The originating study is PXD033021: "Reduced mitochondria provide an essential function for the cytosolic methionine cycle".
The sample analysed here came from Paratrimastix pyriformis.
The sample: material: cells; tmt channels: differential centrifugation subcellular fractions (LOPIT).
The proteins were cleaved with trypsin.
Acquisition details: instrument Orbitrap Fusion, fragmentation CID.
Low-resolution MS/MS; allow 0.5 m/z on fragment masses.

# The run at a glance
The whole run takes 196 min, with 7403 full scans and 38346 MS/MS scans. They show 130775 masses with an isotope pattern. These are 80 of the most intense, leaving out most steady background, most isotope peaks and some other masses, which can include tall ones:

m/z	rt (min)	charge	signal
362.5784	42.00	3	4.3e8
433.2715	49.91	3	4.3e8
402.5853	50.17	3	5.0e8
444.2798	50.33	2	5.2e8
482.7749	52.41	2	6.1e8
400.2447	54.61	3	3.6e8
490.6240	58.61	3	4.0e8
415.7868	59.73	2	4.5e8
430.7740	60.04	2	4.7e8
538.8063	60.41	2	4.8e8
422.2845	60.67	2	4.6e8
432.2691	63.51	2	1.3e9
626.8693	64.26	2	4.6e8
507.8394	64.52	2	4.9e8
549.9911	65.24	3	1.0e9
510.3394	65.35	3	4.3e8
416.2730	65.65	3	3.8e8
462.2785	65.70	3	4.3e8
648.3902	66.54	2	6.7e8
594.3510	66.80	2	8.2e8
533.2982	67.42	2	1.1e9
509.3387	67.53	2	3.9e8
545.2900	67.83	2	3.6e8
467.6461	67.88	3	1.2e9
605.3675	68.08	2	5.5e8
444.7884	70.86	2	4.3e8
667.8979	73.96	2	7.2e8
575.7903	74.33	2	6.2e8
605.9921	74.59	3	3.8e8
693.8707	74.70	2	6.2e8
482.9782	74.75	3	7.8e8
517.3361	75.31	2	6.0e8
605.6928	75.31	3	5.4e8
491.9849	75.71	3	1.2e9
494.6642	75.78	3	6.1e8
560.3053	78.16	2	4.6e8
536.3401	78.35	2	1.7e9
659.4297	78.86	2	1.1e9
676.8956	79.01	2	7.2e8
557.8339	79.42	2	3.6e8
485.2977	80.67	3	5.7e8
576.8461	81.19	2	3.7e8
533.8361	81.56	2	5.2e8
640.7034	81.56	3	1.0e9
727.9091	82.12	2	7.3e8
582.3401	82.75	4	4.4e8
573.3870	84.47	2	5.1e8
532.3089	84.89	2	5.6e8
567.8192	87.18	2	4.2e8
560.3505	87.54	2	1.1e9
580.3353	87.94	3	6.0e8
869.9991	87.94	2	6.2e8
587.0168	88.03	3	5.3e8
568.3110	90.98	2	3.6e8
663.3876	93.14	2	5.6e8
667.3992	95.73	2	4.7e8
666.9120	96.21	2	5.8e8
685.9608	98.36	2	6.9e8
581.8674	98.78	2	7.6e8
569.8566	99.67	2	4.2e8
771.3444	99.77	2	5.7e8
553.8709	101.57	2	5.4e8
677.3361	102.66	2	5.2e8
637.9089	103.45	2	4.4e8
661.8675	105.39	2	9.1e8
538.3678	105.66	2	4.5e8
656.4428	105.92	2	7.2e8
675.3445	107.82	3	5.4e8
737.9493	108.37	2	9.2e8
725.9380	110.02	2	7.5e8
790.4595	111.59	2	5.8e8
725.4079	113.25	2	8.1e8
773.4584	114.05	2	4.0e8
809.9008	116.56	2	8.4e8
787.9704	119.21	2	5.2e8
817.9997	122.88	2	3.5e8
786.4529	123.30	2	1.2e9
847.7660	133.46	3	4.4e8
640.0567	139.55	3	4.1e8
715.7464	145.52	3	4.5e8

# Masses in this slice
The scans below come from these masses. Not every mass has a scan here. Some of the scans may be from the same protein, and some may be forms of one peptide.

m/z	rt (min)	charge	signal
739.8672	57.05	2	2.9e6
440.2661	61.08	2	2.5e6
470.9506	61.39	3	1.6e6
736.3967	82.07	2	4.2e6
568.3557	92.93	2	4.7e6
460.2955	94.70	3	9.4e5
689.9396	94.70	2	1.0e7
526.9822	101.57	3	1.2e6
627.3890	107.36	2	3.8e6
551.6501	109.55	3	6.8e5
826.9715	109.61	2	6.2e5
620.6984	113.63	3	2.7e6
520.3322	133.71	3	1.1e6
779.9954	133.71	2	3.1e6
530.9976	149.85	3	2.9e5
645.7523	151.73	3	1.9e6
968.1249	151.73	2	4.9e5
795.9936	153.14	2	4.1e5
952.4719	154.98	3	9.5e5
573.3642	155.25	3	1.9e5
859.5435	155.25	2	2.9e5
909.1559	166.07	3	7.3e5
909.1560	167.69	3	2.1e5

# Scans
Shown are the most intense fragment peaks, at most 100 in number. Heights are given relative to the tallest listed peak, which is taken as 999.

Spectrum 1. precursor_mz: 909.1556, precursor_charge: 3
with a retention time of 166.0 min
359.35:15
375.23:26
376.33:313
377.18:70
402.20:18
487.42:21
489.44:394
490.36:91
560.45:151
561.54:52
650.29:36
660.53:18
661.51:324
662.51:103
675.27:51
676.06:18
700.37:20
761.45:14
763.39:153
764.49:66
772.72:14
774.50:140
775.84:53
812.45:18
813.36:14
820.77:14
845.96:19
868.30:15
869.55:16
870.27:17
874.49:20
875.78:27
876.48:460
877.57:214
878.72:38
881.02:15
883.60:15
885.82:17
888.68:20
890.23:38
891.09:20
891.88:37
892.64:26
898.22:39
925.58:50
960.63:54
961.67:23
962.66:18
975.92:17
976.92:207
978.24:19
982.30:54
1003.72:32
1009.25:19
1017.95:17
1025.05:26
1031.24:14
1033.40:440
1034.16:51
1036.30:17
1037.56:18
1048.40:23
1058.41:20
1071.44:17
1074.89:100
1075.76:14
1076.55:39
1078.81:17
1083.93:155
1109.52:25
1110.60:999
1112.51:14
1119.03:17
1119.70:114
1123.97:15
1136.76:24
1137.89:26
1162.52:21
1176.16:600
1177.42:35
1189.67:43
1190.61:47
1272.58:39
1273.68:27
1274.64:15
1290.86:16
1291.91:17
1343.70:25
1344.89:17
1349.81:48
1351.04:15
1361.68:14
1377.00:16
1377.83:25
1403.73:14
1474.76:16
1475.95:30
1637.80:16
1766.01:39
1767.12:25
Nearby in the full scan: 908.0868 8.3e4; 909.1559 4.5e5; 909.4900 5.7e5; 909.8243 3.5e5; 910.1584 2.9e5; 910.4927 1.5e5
Marked peaks: 376.33 y(1); 489.44 y(2); 560.45 y(3); 661.51 y(4); 774.50 y(5); 960.63 y(6); 1475.95 y(11); 925.58 y(14)^2; 982.30 y(15)^2; 650.29 b(4); 763.39 b(5); 876.48 b(6); 1136.76 b(8); 1349.81 b(10); 1766.01 b(14); 976.92 b(15)^2; 1033.40 b(16)^2; 1083.93 b(17)^2; 874.49 b(14)-18^2; 1074.89 b(17)-18^2; 377.18 y(1) M+1; 490.36 y(2) M+1; 561.54 y(3) M+1; 662.51 y(4) M+1; 764.49 b(5) M+1; 877.57 b(6) M+1; 961.67 y(6) M+1; 1767.12 b(14) M+1
Possible peptides:
#1 (+229.16)-GDTFILPYNVDGDEWITAIK(+229.16), near certain, 99%

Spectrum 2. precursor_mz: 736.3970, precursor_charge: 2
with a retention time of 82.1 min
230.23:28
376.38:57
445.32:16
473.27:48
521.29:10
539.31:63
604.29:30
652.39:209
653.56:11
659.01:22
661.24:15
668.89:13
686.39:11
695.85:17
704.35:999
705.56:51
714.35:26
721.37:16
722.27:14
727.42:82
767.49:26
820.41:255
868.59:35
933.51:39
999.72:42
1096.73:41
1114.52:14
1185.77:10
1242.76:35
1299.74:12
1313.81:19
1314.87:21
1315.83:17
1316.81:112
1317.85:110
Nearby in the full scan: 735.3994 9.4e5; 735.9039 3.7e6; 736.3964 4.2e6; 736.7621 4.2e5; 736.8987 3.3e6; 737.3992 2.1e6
Marked peaks: 376.38 y(1); 539.31 y(2); 652.39 y(3); 767.49 y(4); 868.59 y(5); 999.72 y(6); 473.27 b(3); 604.29 b(4); 820.41 b(6); 933.51 b(7); 1096.73 b(8); 445.32 a(3); 727.42 precursor-18^2; 653.56 y(3) M+1
Possible peptides:
#1 (+229.16)-GGEMTDIYK(+229.16), near certain, 99%

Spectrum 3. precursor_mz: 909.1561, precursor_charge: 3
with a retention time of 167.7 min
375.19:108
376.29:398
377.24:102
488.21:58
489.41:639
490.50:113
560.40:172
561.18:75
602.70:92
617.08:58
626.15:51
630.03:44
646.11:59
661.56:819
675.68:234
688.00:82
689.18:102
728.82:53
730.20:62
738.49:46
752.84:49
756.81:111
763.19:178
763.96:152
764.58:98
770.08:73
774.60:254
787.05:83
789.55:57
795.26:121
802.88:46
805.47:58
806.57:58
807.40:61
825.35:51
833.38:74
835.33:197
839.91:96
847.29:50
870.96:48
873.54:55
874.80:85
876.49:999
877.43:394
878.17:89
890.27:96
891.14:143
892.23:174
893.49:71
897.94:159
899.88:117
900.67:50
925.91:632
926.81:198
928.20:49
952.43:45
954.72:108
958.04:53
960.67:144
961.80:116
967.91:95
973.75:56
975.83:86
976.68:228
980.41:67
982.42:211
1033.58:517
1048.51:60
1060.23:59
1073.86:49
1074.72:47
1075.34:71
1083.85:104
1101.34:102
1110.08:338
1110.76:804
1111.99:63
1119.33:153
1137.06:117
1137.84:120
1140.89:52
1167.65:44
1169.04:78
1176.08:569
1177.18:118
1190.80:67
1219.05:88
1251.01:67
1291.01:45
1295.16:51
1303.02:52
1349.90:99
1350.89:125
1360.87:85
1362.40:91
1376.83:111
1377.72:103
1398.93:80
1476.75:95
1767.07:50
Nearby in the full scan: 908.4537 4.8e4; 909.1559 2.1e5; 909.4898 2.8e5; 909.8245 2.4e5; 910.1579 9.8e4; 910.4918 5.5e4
The same precursor as scan 1, but 2 min later. Shared peaks include that scan's y(1), y(2), y(3), y(4), y(5), y(6), y(14)^2 and y(15)^2.
Marked peaks: 376.29 y(1); 489.41 y(2); 560.40 y(3); 661.56 y(4); 774.60 y(5); 960.67 y(6); 1376.83 y(10); 689.18 y(10)^2; 738.49 y(11)^2; 795.26 y(12)^2; 925.91 y(14)^2; 982.42 y(15)^2; 876.49 b(6); 1349.90 b(10); 675.68 b(10)^2; 976.68 b(15)^2; 1083.85 b(17)^2; 1119.33 b(18)^2; 1176.08 b(19)^2; 1110.08 b(18)-18^2; 377.24 y(1) M+1; 490.50 y(2) M+1; 877.43 b(6) M+1; 1377.72 y(10) M+1
Possible peptides:
#1 (+229.16)-GDTFILPYNVDGDEWITAIK(+229.16), near certain, 99%

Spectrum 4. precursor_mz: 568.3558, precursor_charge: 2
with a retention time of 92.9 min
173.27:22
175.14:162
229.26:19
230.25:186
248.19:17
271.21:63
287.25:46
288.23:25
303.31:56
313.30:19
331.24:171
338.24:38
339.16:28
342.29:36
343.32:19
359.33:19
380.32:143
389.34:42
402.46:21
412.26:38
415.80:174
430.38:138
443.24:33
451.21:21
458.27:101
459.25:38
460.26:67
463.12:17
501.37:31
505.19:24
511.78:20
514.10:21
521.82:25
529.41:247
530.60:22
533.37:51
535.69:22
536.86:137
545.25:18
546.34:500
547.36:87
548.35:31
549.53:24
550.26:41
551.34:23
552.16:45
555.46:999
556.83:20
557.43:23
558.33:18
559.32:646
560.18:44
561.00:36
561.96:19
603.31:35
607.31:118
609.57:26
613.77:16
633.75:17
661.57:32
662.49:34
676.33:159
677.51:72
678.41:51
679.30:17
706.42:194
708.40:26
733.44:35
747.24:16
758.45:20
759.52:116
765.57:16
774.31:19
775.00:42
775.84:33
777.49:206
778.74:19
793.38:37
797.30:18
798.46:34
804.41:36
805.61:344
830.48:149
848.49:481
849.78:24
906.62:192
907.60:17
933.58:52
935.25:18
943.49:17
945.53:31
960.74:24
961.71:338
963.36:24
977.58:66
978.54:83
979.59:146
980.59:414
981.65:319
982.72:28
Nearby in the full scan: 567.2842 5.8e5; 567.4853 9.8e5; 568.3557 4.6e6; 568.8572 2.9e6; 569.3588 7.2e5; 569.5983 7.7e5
Marked peaks: 175.14 y(1); 288.23 y(2); 460.26 y(4); 607.31 y(5); 706.42 y(6); 805.61 y(7); 331.24 b(1); 430.38 b(2); 529.41 b(3); 676.33 b(4); 777.49 b(5); 848.49 b(6); 961.71 b(7); 271.21 y(2)-17; 342.29 y(3)-17; 443.24 y(4)-17; 412.26 b(2)-18; 759.52 b(5)-18; 830.48 b(6)-18; 303.31 a(1); 501.37 a(3); 933.58 a(7); 559.32 precursor-18^2; 530.60 b(3) M+1; 677.51 b(4) M+1
Possible peptides:
#1 (+229.16)-TVVFTAIR, near certain, 99%

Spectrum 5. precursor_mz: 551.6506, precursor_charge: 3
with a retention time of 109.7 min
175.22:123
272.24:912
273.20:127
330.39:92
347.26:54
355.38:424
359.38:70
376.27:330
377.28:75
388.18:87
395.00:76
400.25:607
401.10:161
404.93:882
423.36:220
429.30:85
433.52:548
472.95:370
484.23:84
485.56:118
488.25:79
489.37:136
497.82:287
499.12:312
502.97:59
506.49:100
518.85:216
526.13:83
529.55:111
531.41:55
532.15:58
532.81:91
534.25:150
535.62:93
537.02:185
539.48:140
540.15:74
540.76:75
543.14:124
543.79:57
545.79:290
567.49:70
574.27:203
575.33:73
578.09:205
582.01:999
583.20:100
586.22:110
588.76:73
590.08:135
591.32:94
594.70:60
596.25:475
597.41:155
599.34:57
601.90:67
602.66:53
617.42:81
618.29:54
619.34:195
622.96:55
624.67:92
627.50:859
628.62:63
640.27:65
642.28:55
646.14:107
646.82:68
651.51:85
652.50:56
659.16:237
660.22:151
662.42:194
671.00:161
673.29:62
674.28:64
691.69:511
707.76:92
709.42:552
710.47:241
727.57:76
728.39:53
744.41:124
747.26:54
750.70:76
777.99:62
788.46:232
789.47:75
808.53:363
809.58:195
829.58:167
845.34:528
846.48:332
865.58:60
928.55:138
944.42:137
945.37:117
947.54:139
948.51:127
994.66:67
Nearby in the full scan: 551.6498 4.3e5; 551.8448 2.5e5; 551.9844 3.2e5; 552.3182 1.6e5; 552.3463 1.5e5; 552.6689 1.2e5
Marked peaks: 175.22 y(1); 272.24 y(2); 400.25 y(3); 499.12 y(4); 659.16 y(5); 788.46 y(6); 845.34 y(7); 423.36 y(7)^2; 944.42 y(8); 472.95 y(8)^2; 529.55 y(9)^2; 596.25 b(4); 709.42 b(5); 808.53 b(6); 404.93 b(6)^2; 865.58 b(7); 433.52 b(7)^2; 994.66 b(8); 497.82 b(8)^2; 578.09 b(9)^2; 627.50 b(10)^2; 691.69 b(11)^2; 642.28 y(5)-17; 545.79 precursor-18^3; 401.10 y(3) M+1; 597.41 b(4) M+1; 710.47 b(5) M+1; 789.47 y(6) M+1; 809.58 b(6) M+1; 846.48 y(7) M+1
Possible peptides:
#1 (+229.16)-GPLVLVGEC(+57.02)VQPR, near certain, 99%

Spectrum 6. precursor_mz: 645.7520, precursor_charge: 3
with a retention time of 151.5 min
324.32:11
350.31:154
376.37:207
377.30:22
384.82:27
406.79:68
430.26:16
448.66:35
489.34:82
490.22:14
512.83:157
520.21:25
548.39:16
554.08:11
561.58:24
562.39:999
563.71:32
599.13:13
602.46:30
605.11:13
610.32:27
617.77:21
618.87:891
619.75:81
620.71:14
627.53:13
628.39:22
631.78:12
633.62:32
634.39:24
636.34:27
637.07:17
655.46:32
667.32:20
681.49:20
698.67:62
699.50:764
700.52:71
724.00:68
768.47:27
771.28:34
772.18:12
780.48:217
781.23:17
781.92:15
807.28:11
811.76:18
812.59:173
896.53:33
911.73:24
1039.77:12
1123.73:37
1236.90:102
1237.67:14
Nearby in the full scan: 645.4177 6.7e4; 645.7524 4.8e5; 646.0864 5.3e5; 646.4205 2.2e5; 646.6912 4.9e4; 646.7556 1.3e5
Marked peaks: 376.37 y(1); 489.34 y(2); 602.46 y(3); 699.50 y(4); 350.31 y(4)^2; 812.59 y(5); 406.79 y(5)^2; 911.73 y(6); 430.26 b(2); 655.46 b(4); 768.47 b(5); 896.53 b(6); 512.83 b(7)^2; 1123.73 b(8); 562.39 b(8)^2; 1236.90 b(9); 618.87 b(9)^2; 724.00 b(11)^2; 780.48 b(12)^2; 681.49 y(4)-18; 377.30 y(1) M+1; 490.22 y(2) M+1; 700.52 y(4) M+1
Possible peptides:
#1 (+229.16)-SLPQIQQVLPLLK(+229.16), near certain, 99%

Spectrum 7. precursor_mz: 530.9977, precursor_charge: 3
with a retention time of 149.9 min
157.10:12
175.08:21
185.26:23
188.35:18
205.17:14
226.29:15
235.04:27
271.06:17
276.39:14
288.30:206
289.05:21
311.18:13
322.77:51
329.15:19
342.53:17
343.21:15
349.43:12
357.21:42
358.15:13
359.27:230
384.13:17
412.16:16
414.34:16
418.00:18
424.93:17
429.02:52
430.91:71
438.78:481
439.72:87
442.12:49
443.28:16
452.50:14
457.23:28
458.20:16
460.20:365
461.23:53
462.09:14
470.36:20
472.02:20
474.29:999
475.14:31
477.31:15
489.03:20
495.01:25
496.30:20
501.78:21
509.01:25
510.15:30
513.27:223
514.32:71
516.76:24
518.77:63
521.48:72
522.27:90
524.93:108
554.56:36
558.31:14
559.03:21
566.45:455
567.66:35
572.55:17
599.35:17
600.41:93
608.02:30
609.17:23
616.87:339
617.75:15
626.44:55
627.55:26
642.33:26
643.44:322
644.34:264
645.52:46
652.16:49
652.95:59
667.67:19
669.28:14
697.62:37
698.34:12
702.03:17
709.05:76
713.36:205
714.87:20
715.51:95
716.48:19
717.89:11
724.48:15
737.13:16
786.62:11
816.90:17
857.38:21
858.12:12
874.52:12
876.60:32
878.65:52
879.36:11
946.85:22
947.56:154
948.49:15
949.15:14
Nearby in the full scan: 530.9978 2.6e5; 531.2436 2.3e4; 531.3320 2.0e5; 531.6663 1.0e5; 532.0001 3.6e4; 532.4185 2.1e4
Marked peaks: 175.08 y(1); 288.30 y(2); 359.27 y(3); 460.20 y(4); 322.77 y(6)^2; 715.51 y(7); 878.65 y(8); 496.30 y(9)^2; 600.41 b(4); 713.36 b(5); 876.60 b(6); 438.78 b(6)^2; 947.56 b(7); 474.29 b(7)^2; 566.45 b(9)^2; 616.87 b(10)^2; 709.05 b(12)^2; 513.27 y(5)-18; 643.44 b(11)-18^2; 524.93 precursor-18^3; 461.23 y(4) M+1; 716.48 y(7) M+1; 948.49 b(7) M+1
Possible peptides:
#1 (+229.16)-TVVALYAIATALR, toss-up, 50%
#2 (+229.16)-TVVAIYAIATALR, toss-up, 50%

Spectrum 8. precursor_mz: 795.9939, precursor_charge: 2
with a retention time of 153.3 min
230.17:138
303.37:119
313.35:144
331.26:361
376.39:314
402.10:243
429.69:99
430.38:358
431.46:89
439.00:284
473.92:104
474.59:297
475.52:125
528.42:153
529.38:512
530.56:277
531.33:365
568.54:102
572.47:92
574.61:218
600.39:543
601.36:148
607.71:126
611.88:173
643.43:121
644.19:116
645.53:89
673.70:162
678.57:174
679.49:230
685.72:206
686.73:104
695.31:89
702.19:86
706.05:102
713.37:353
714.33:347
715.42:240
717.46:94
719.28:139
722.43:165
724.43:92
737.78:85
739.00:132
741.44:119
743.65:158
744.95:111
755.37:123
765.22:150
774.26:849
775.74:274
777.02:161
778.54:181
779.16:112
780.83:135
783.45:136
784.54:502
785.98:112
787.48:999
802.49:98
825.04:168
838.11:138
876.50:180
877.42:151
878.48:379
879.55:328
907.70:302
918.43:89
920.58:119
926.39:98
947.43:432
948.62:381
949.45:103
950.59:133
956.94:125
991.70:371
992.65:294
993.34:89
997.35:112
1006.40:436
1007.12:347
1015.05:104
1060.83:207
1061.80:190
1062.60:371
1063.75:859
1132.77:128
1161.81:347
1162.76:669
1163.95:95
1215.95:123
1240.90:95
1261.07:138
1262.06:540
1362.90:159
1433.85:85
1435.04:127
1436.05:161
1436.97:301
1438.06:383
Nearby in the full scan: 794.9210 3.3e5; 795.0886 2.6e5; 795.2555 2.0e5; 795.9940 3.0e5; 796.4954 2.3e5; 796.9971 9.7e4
Marked peaks: 531.33 y(5); 715.42 y(7); 878.48 y(8); 991.70 y(9); 1062.60 y(10); 1161.81 y(11); 331.26 b(1); 430.38 b(2); 529.38 b(3); 600.39 b(4); 713.37 b(5); 876.50 b(6); 947.43 b(7); 572.47 a(4) or y(11)-18^2; 431.46 b(2) M+1; 601.36 b(4) M+1; 992.65 y(9) M+1
Possible peptides:
#1 (+229.16)-TVVALYAIATALR, toss-up, 50%
#2 (+229.16)-TVVAIYAIATALR, toss-up, 50%

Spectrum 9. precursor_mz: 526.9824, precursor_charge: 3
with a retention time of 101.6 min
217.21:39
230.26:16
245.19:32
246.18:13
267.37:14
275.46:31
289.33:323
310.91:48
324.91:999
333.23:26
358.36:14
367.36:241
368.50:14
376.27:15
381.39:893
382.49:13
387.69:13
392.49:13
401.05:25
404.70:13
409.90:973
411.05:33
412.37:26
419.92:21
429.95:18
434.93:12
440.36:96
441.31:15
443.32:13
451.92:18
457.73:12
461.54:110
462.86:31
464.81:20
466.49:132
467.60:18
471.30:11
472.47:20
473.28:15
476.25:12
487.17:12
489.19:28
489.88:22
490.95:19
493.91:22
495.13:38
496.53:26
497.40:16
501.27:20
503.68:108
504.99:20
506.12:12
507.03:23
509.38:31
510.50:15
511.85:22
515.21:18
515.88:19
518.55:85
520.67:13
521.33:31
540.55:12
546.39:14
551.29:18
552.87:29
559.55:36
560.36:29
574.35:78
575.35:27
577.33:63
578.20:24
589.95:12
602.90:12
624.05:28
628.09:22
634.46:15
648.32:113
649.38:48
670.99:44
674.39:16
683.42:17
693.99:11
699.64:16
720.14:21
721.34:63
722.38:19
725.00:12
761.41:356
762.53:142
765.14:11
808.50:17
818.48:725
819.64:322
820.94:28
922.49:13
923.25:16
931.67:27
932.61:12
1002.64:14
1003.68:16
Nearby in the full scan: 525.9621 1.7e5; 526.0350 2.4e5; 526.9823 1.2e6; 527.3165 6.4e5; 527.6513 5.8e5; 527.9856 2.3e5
Marked peaks: 333.23 y(3); 461.54 y(4); 574.35 y(5); 721.34 y(6); 818.48 y(7); 409.90 y(7)^2; 931.67 y(8); 466.49 y(8)^2; 440.36 b(2); 577.33 b(3); 289.33 b(3)^2; 648.32 b(4); 324.91 b(4)^2; 761.41 b(5); 381.39 b(5)^2; 503.68 b(7)^2; 624.05 b(9)^2; 441.31 b(2) M+1; 575.35 y(5) M+1; 578.20 b(3) M+1; 649.38 b(4) M+1; 722.38 y(6) M+1; 762.53 b(5) M+1; 819.64 y(7) M+1; 932.61 y(8) M+1
Possible peptides:
#1 (+229.16)-PIHALPFLQTGR, near certain, 99%

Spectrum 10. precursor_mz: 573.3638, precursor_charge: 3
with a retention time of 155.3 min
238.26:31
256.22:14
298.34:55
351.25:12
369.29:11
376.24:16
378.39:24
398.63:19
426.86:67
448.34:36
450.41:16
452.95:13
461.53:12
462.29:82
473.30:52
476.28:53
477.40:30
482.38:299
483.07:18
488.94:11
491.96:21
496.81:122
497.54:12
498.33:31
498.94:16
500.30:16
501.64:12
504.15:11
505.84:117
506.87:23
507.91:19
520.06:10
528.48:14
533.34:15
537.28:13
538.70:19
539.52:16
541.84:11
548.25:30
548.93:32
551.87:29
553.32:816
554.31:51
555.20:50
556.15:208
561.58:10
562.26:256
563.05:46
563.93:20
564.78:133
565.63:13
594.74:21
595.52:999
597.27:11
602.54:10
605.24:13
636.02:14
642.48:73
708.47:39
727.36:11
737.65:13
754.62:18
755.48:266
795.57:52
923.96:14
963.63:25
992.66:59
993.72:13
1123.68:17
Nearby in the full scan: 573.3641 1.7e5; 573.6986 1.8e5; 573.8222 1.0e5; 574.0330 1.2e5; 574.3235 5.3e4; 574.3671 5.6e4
Marked peaks: 498.33 y(4); 595.52 y(5); 298.34 y(5)^2; 708.47 y(6); 795.57 y(7); 963.63 y(9); 482.38 y(9)^2; 642.48 b(4); 755.48 b(5); 462.29 b(7)^2; 505.84 b(8)^2; 562.26 b(9)^2; 473.30 y(9)-18^2; 992.66 b(8)-18; 496.81 b(8)-18^2; 553.32 b(9)-18^2; 993.72 b(8)-18 M+1
Possible peptides:
#1 (+229.16)-VALELPASLPPLLR, very likely, 90%

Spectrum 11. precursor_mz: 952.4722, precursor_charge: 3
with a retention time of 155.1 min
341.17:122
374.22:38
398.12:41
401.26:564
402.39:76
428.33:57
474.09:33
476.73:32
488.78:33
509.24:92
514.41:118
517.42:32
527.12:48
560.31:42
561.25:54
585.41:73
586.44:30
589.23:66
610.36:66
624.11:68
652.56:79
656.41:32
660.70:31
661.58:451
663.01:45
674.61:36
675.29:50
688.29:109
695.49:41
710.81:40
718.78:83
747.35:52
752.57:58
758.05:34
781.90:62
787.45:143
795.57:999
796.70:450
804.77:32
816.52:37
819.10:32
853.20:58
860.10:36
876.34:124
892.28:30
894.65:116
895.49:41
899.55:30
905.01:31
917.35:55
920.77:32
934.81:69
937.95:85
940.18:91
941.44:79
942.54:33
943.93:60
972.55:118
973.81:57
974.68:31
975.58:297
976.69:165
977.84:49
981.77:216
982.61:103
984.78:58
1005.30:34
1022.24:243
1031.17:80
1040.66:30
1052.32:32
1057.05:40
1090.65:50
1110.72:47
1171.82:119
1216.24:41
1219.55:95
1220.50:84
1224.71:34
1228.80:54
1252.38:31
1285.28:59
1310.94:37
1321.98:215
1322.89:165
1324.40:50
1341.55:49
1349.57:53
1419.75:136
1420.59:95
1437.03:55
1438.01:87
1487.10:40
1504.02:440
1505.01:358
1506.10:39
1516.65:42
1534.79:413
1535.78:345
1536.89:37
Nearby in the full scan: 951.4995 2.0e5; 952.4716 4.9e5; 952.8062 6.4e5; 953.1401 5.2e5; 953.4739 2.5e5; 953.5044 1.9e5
Marked peaks: 401.26 y(3); 514.41 y(4); 585.41 y(5); 795.57 y(7); 894.65 y(8); 1224.71 y(11); 1321.98 y(12); 661.58 y(12)^2; 1437.03 y(13); 718.78 y(13)^2; 819.10 y(15)^2; 561.25 b(3); 747.35 b(5); 876.34 b(6); 975.58 b(7); 1090.65 b(8); 1219.55 b(9); 1419.75 b(11); 1534.79 b(12); 937.95 b(15)^2; 1171.82 b(20)^2; 972.55 b(16)-18^2; 1022.24 b(17)-18^2; 402.39 y(3) M+1; 586.44 y(5) M+1; 796.70 y(7) M+1; 895.49 y(8) M+1; 976.69 b(7) M+1; 1220.50 b(9) M+1; 1322.89 y(12) M+1; 1420.59 b(11) M+1; 1535.78 b(12) M+1
Possible peptides:
#1 (+229.16)-DSEADEVDEEADPDQSVPLALLLR, near certain, 99%

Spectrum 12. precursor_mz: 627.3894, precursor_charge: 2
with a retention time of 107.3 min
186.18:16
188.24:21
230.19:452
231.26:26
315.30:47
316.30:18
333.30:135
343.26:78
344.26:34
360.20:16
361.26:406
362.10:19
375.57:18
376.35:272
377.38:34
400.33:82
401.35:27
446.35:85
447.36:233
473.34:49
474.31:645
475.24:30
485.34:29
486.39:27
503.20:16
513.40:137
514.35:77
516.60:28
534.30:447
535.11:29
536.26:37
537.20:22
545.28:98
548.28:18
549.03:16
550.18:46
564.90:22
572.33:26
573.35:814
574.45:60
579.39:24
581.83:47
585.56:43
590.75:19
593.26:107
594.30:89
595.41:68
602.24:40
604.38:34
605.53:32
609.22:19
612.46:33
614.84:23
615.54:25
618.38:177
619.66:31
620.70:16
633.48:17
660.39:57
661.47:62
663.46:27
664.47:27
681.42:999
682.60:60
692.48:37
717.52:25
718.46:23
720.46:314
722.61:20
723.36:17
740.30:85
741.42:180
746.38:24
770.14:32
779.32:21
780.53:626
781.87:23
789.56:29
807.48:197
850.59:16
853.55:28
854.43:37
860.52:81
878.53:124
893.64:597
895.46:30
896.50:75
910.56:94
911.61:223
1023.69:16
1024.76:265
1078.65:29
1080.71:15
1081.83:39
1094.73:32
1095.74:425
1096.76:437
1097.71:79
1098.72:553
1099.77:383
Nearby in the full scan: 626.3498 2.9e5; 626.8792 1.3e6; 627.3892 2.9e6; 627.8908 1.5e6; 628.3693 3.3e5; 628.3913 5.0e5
Marked peaks: -
Possible peptides: no reliable match

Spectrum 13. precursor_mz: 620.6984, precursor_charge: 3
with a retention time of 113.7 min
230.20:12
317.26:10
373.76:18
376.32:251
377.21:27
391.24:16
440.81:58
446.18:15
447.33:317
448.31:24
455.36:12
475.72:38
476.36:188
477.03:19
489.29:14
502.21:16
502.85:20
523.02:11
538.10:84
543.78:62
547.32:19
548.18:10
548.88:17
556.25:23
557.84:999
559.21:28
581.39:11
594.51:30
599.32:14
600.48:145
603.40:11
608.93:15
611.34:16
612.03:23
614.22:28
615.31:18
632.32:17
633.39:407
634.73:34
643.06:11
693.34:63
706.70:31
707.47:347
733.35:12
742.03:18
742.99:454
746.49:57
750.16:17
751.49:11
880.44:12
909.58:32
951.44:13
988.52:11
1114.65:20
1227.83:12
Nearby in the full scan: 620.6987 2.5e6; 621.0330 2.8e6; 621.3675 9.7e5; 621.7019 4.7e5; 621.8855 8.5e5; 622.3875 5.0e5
Marked peaks: 376.32 y(1); 447.33 y(2); 633.39 y(3); 746.49 y(4); 909.58 y(5); 440.81 b(6)^2; 476.36 b(7)^2; 1114.65 b(8); 557.84 b(8)^2; 707.47 b(10)^2; 742.99 b(11)^2; 377.21 y(1) M+1; 448.31 y(2) M+1
Possible peptides:
#1 (+229.16)-THLAEVAYLWAK(+229.16), near certain, 99%

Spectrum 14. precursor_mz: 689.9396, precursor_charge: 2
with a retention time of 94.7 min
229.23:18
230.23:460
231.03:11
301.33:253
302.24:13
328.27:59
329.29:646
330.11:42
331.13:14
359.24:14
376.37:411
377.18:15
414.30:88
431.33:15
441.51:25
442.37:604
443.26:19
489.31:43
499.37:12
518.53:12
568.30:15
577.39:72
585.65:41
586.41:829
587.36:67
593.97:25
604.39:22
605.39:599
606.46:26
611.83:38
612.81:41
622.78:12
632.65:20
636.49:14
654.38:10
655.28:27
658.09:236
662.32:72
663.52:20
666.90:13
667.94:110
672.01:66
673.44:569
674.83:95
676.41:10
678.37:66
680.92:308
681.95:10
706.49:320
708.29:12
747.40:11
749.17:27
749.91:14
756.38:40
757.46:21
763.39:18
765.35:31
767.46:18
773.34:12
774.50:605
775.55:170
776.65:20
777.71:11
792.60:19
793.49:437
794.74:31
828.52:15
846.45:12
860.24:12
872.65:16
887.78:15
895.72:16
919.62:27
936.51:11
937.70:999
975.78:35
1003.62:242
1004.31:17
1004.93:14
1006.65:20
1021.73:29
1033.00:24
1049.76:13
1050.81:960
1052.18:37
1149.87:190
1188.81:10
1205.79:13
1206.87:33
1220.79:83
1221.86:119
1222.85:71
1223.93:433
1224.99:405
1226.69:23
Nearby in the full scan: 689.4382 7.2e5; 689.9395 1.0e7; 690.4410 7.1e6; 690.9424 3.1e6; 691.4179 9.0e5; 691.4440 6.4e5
Marked peaks: 376.37 y(1); 489.31 y(2); 586.41 y(3); 673.44 y(4); 774.50 y(5); 937.70 y(6); 1050.81 y(7); 329.29 b(1); 442.37 b(2); 605.39 b(3); 706.49 b(4); 793.49 b(5); 1003.62 b(7); 328.27 y(4)-18^2; 919.62 y(6)-18; 301.33 a(1); 414.30 a(2); 577.39 a(3); 680.92 precursor-18^2; 377.18 y(1) M+1; 443.26 b(2) M+1; 606.46 b(3) M+1; 775.55 y(5) M+1
Possible peptides:
#1 (+229.16)-VIYTSPIK(+229.16), near certain, 99%

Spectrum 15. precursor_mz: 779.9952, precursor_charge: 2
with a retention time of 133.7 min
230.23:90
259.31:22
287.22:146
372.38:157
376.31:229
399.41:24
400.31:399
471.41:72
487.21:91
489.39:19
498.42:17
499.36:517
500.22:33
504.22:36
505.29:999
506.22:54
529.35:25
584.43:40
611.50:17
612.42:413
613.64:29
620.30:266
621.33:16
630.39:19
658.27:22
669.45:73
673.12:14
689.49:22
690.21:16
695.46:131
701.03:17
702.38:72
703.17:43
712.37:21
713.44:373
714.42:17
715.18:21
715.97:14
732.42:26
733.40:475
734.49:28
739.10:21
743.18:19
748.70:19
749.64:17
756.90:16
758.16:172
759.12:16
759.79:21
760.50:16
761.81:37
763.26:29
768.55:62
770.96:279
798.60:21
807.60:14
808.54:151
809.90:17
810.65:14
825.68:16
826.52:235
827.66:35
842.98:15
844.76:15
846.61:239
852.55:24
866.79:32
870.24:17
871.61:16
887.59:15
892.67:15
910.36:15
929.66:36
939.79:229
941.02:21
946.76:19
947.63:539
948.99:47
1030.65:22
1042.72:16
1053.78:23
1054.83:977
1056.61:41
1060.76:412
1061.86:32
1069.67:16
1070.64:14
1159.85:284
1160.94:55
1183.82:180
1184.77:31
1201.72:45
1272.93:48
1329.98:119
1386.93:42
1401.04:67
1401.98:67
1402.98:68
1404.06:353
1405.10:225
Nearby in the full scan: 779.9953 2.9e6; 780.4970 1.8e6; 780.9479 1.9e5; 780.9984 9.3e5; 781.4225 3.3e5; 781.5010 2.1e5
Marked peaks: 376.31 y(1); 505.29 y(2); 620.30 y(3); 733.40 y(4); 846.61 y(5); 947.63 y(6); 1060.76 y(7); 1159.85 y(8); 1272.93 y(9); 287.22 b(1); 400.31 b(2); 499.36 b(3); 612.42 b(4); 713.44 b(5); 826.52 b(6); 939.79 b(7); 1054.83 b(8); 1183.82 b(9); 487.21 y(2)-18; 929.66 y(6)-18; 695.46 b(5)-18; 808.54 b(6)-18; 259.31 a(1); 372.38 a(2); 471.41 a(3); 584.43 a(4); 798.60 a(6); 770.96 precursor-18^2; 500.22 b(3) M+1; 506.22 y(2) M+1; 621.33 y(3) M+1; 714.42 b(5) M+1; 734.49 y(4) M+1; 827.66 b(6) M+1; 1061.86 y(7) M+1; 1160.94 y(8) M+1; 1184.77 b(9) M+1
Possible peptides:
#1 (+229.16)-GIVITILDEK(+229.16), near certain, 99%

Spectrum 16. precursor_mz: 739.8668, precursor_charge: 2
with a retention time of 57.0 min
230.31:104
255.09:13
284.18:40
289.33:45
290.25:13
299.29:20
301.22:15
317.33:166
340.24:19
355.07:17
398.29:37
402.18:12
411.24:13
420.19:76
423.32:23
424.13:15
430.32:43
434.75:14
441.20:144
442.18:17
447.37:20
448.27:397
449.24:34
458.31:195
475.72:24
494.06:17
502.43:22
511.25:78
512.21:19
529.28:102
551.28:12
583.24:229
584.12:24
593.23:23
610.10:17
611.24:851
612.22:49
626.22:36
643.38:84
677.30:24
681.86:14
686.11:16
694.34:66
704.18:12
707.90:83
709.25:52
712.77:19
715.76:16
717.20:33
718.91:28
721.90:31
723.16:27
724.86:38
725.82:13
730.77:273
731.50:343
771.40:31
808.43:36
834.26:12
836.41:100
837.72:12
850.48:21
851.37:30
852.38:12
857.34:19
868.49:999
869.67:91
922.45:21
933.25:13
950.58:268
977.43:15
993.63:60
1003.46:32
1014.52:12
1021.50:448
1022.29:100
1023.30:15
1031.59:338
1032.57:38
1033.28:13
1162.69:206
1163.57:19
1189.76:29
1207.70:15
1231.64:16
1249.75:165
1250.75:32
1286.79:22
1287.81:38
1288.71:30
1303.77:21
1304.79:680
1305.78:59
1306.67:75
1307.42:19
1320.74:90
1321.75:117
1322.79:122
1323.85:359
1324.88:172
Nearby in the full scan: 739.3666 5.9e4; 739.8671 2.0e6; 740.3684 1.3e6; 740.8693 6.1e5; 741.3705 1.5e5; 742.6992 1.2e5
Marked peaks: 458.31 y(4); 529.28 y(5); 643.38 y(6); 771.40 y(7); 868.49 y(8); 1031.59 y(9); 1162.69 y(10); 317.33 b(1); 448.27 b(2); 611.24 b(3); 836.41 b(5); 950.58 b(6); 1021.50 b(7); 1189.76 b(9); 1304.79 b(10); 441.20 y(4)-17; 511.25 y(5)-18; 850.48 y(8)-18; 851.37 y(8)-17; 430.32 b(2)-18; 593.23 b(3)-18; 1003.46 b(7)-18; 1286.79 b(10)-18; 289.33 a(1); 420.19 a(2); 583.24 a(3); 993.63 a(7); 730.77 precursor-18^2; 442.18 y(4)-17 M+1; 449.24 b(2) M+1; 512.21 y(5)-18 M+1; 612.22 b(3) M+1; 852.38 y(8)-17 M+1; 869.67 y(8) M+1; 1032.57 y(9) M+1; 1163.57 y(10) M+1; 1305.78 b(10) M+1
Possible peptides:
#1 (+229.16)-SMYPQNAPADR, near certain, 99%

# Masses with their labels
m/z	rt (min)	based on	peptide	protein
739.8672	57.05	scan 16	(+229.16)-SMYPQNAPADR	YbjN domain-containing protein (A0ABQ8UUJ3)
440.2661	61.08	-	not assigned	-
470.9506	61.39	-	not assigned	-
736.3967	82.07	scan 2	(+229.16)-GGEMTDIYK(+229.16)	ATP-dependent RNA helicase DOB1 (A0ABQ8UMG4)
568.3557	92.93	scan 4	(+229.16)-TVVFTAIR	ATP-dependent RNA helicase DOB1 (A0ABQ8UMG4)
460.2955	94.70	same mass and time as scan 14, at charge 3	(+229.16)-VIYTSPIK(+229.16)	ATP-dependent RNA helicase DOB1 (A0ABQ8UMG4)
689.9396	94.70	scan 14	(+229.16)-VIYTSPIK(+229.16)	ATP-dependent RNA helicase DOB1 (A0ABQ8UMG4)
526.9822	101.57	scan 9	(+229.16)-PIHALPFLQTGR	ATP-dependent RNA helicase DOB1 (A0ABQ8UMG4)
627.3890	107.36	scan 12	not assigned	-
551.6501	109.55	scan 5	(+229.16)-GPLVLVGEC(+57.02)VQPR	Leucine-rich repeat and WD repeat-containing protein 1 (A0ABQ8UNY5)
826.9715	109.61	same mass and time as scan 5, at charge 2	(+229.16)-GPLVLVGEC(+57.02)VQPR	Leucine-rich repeat and WD repeat-containing protein 1 (A0ABQ8UNY5)
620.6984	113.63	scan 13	(+229.16)-THLAEVAYLWAK(+229.16)	ATP-dependent RNA helicase DOB1 (A0ABQ8UMG4)
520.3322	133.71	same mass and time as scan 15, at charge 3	(+229.16)-GIVITILDEK(+229.16)	ATP-dependent RNA helicase DOB1 (A0ABQ8UMG4)
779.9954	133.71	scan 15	(+229.16)-GIVITILDEK(+229.16)	ATP-dependent RNA helicase DOB1 (A0ABQ8UMG4)
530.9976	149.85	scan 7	(+229.16)-TVVALYAIATALR (I or L uncertain)	ATP-dependent RNA helicase DOB1 (A0ABQ8UMG4)
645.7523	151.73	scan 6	(+229.16)-SLPQIQQVLPLLK(+229.16)	ATP-dependent RNA helicase DOB1 (A0ABQ8UMG4)
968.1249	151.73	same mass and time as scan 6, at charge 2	(+229.16)-SLPQIQQVLPLLK(+229.16)	ATP-dependent RNA helicase DOB1 (A0ABQ8UMG4)
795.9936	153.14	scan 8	(+229.16)-TVVALYAIATALR (I or L uncertain)	ATP-dependent RNA helicase DOB1 (A0ABQ8UMG4)
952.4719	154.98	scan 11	(+229.16)-DSEADEVDEEADPDQSVPLALLLR	Leucine-rich repeat and WD repeat-containing protein 1 (A0ABQ8UNY5)
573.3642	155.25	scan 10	(+229.16)-VALELPASLPPLLR	Leucine-rich repeat and WD repeat-containing protein 1 (A0ABQ8UNY5)
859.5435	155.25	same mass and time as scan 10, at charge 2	(+229.16)-VALELPASLPPLLR	Leucine-rich repeat and WD repeat-containing protein 1 (A0ABQ8UNY5)
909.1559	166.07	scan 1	(+229.16)-GDTFILPYNVDGDEWITAIK(+229.16)	YbjN domain-containing protein (A0ABQ8UUJ3)
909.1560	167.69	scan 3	(+229.16)-GDTFILPYNVDGDEWITAIK(+229.16)	YbjN domain-containing protein (A0ABQ8UUJ3)

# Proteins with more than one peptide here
- Scans 1, 3 and 16: 2 peptides of YbjN domain-containing protein (PAPYR_1983, A0ABQ8UUJ3). These scans cover residues 29-48 and 60-70 of its 170 residues.
- Scans 2, 4, 6, 7, 8, 9, 13, 14 and 15: 8 peptides of ATP-dependent RNA helicase DOB1 (PAPYR_3393, A0ABQ8UMG4). These scans cover residues 134-146, 151-158, 362-370, 431-443, 489-496, 527-536, 721-732 and 1097-1108 of its 1175 residues.
- Scans 5, 10 and 11: 3 peptides of Leucine-rich repeat and WD repeat-containing protein 1 (PAPYR_3887, A0ABQ8UNY5). These scans cover residues 262-285, 412-424 and 789-802 of its 1120 residues.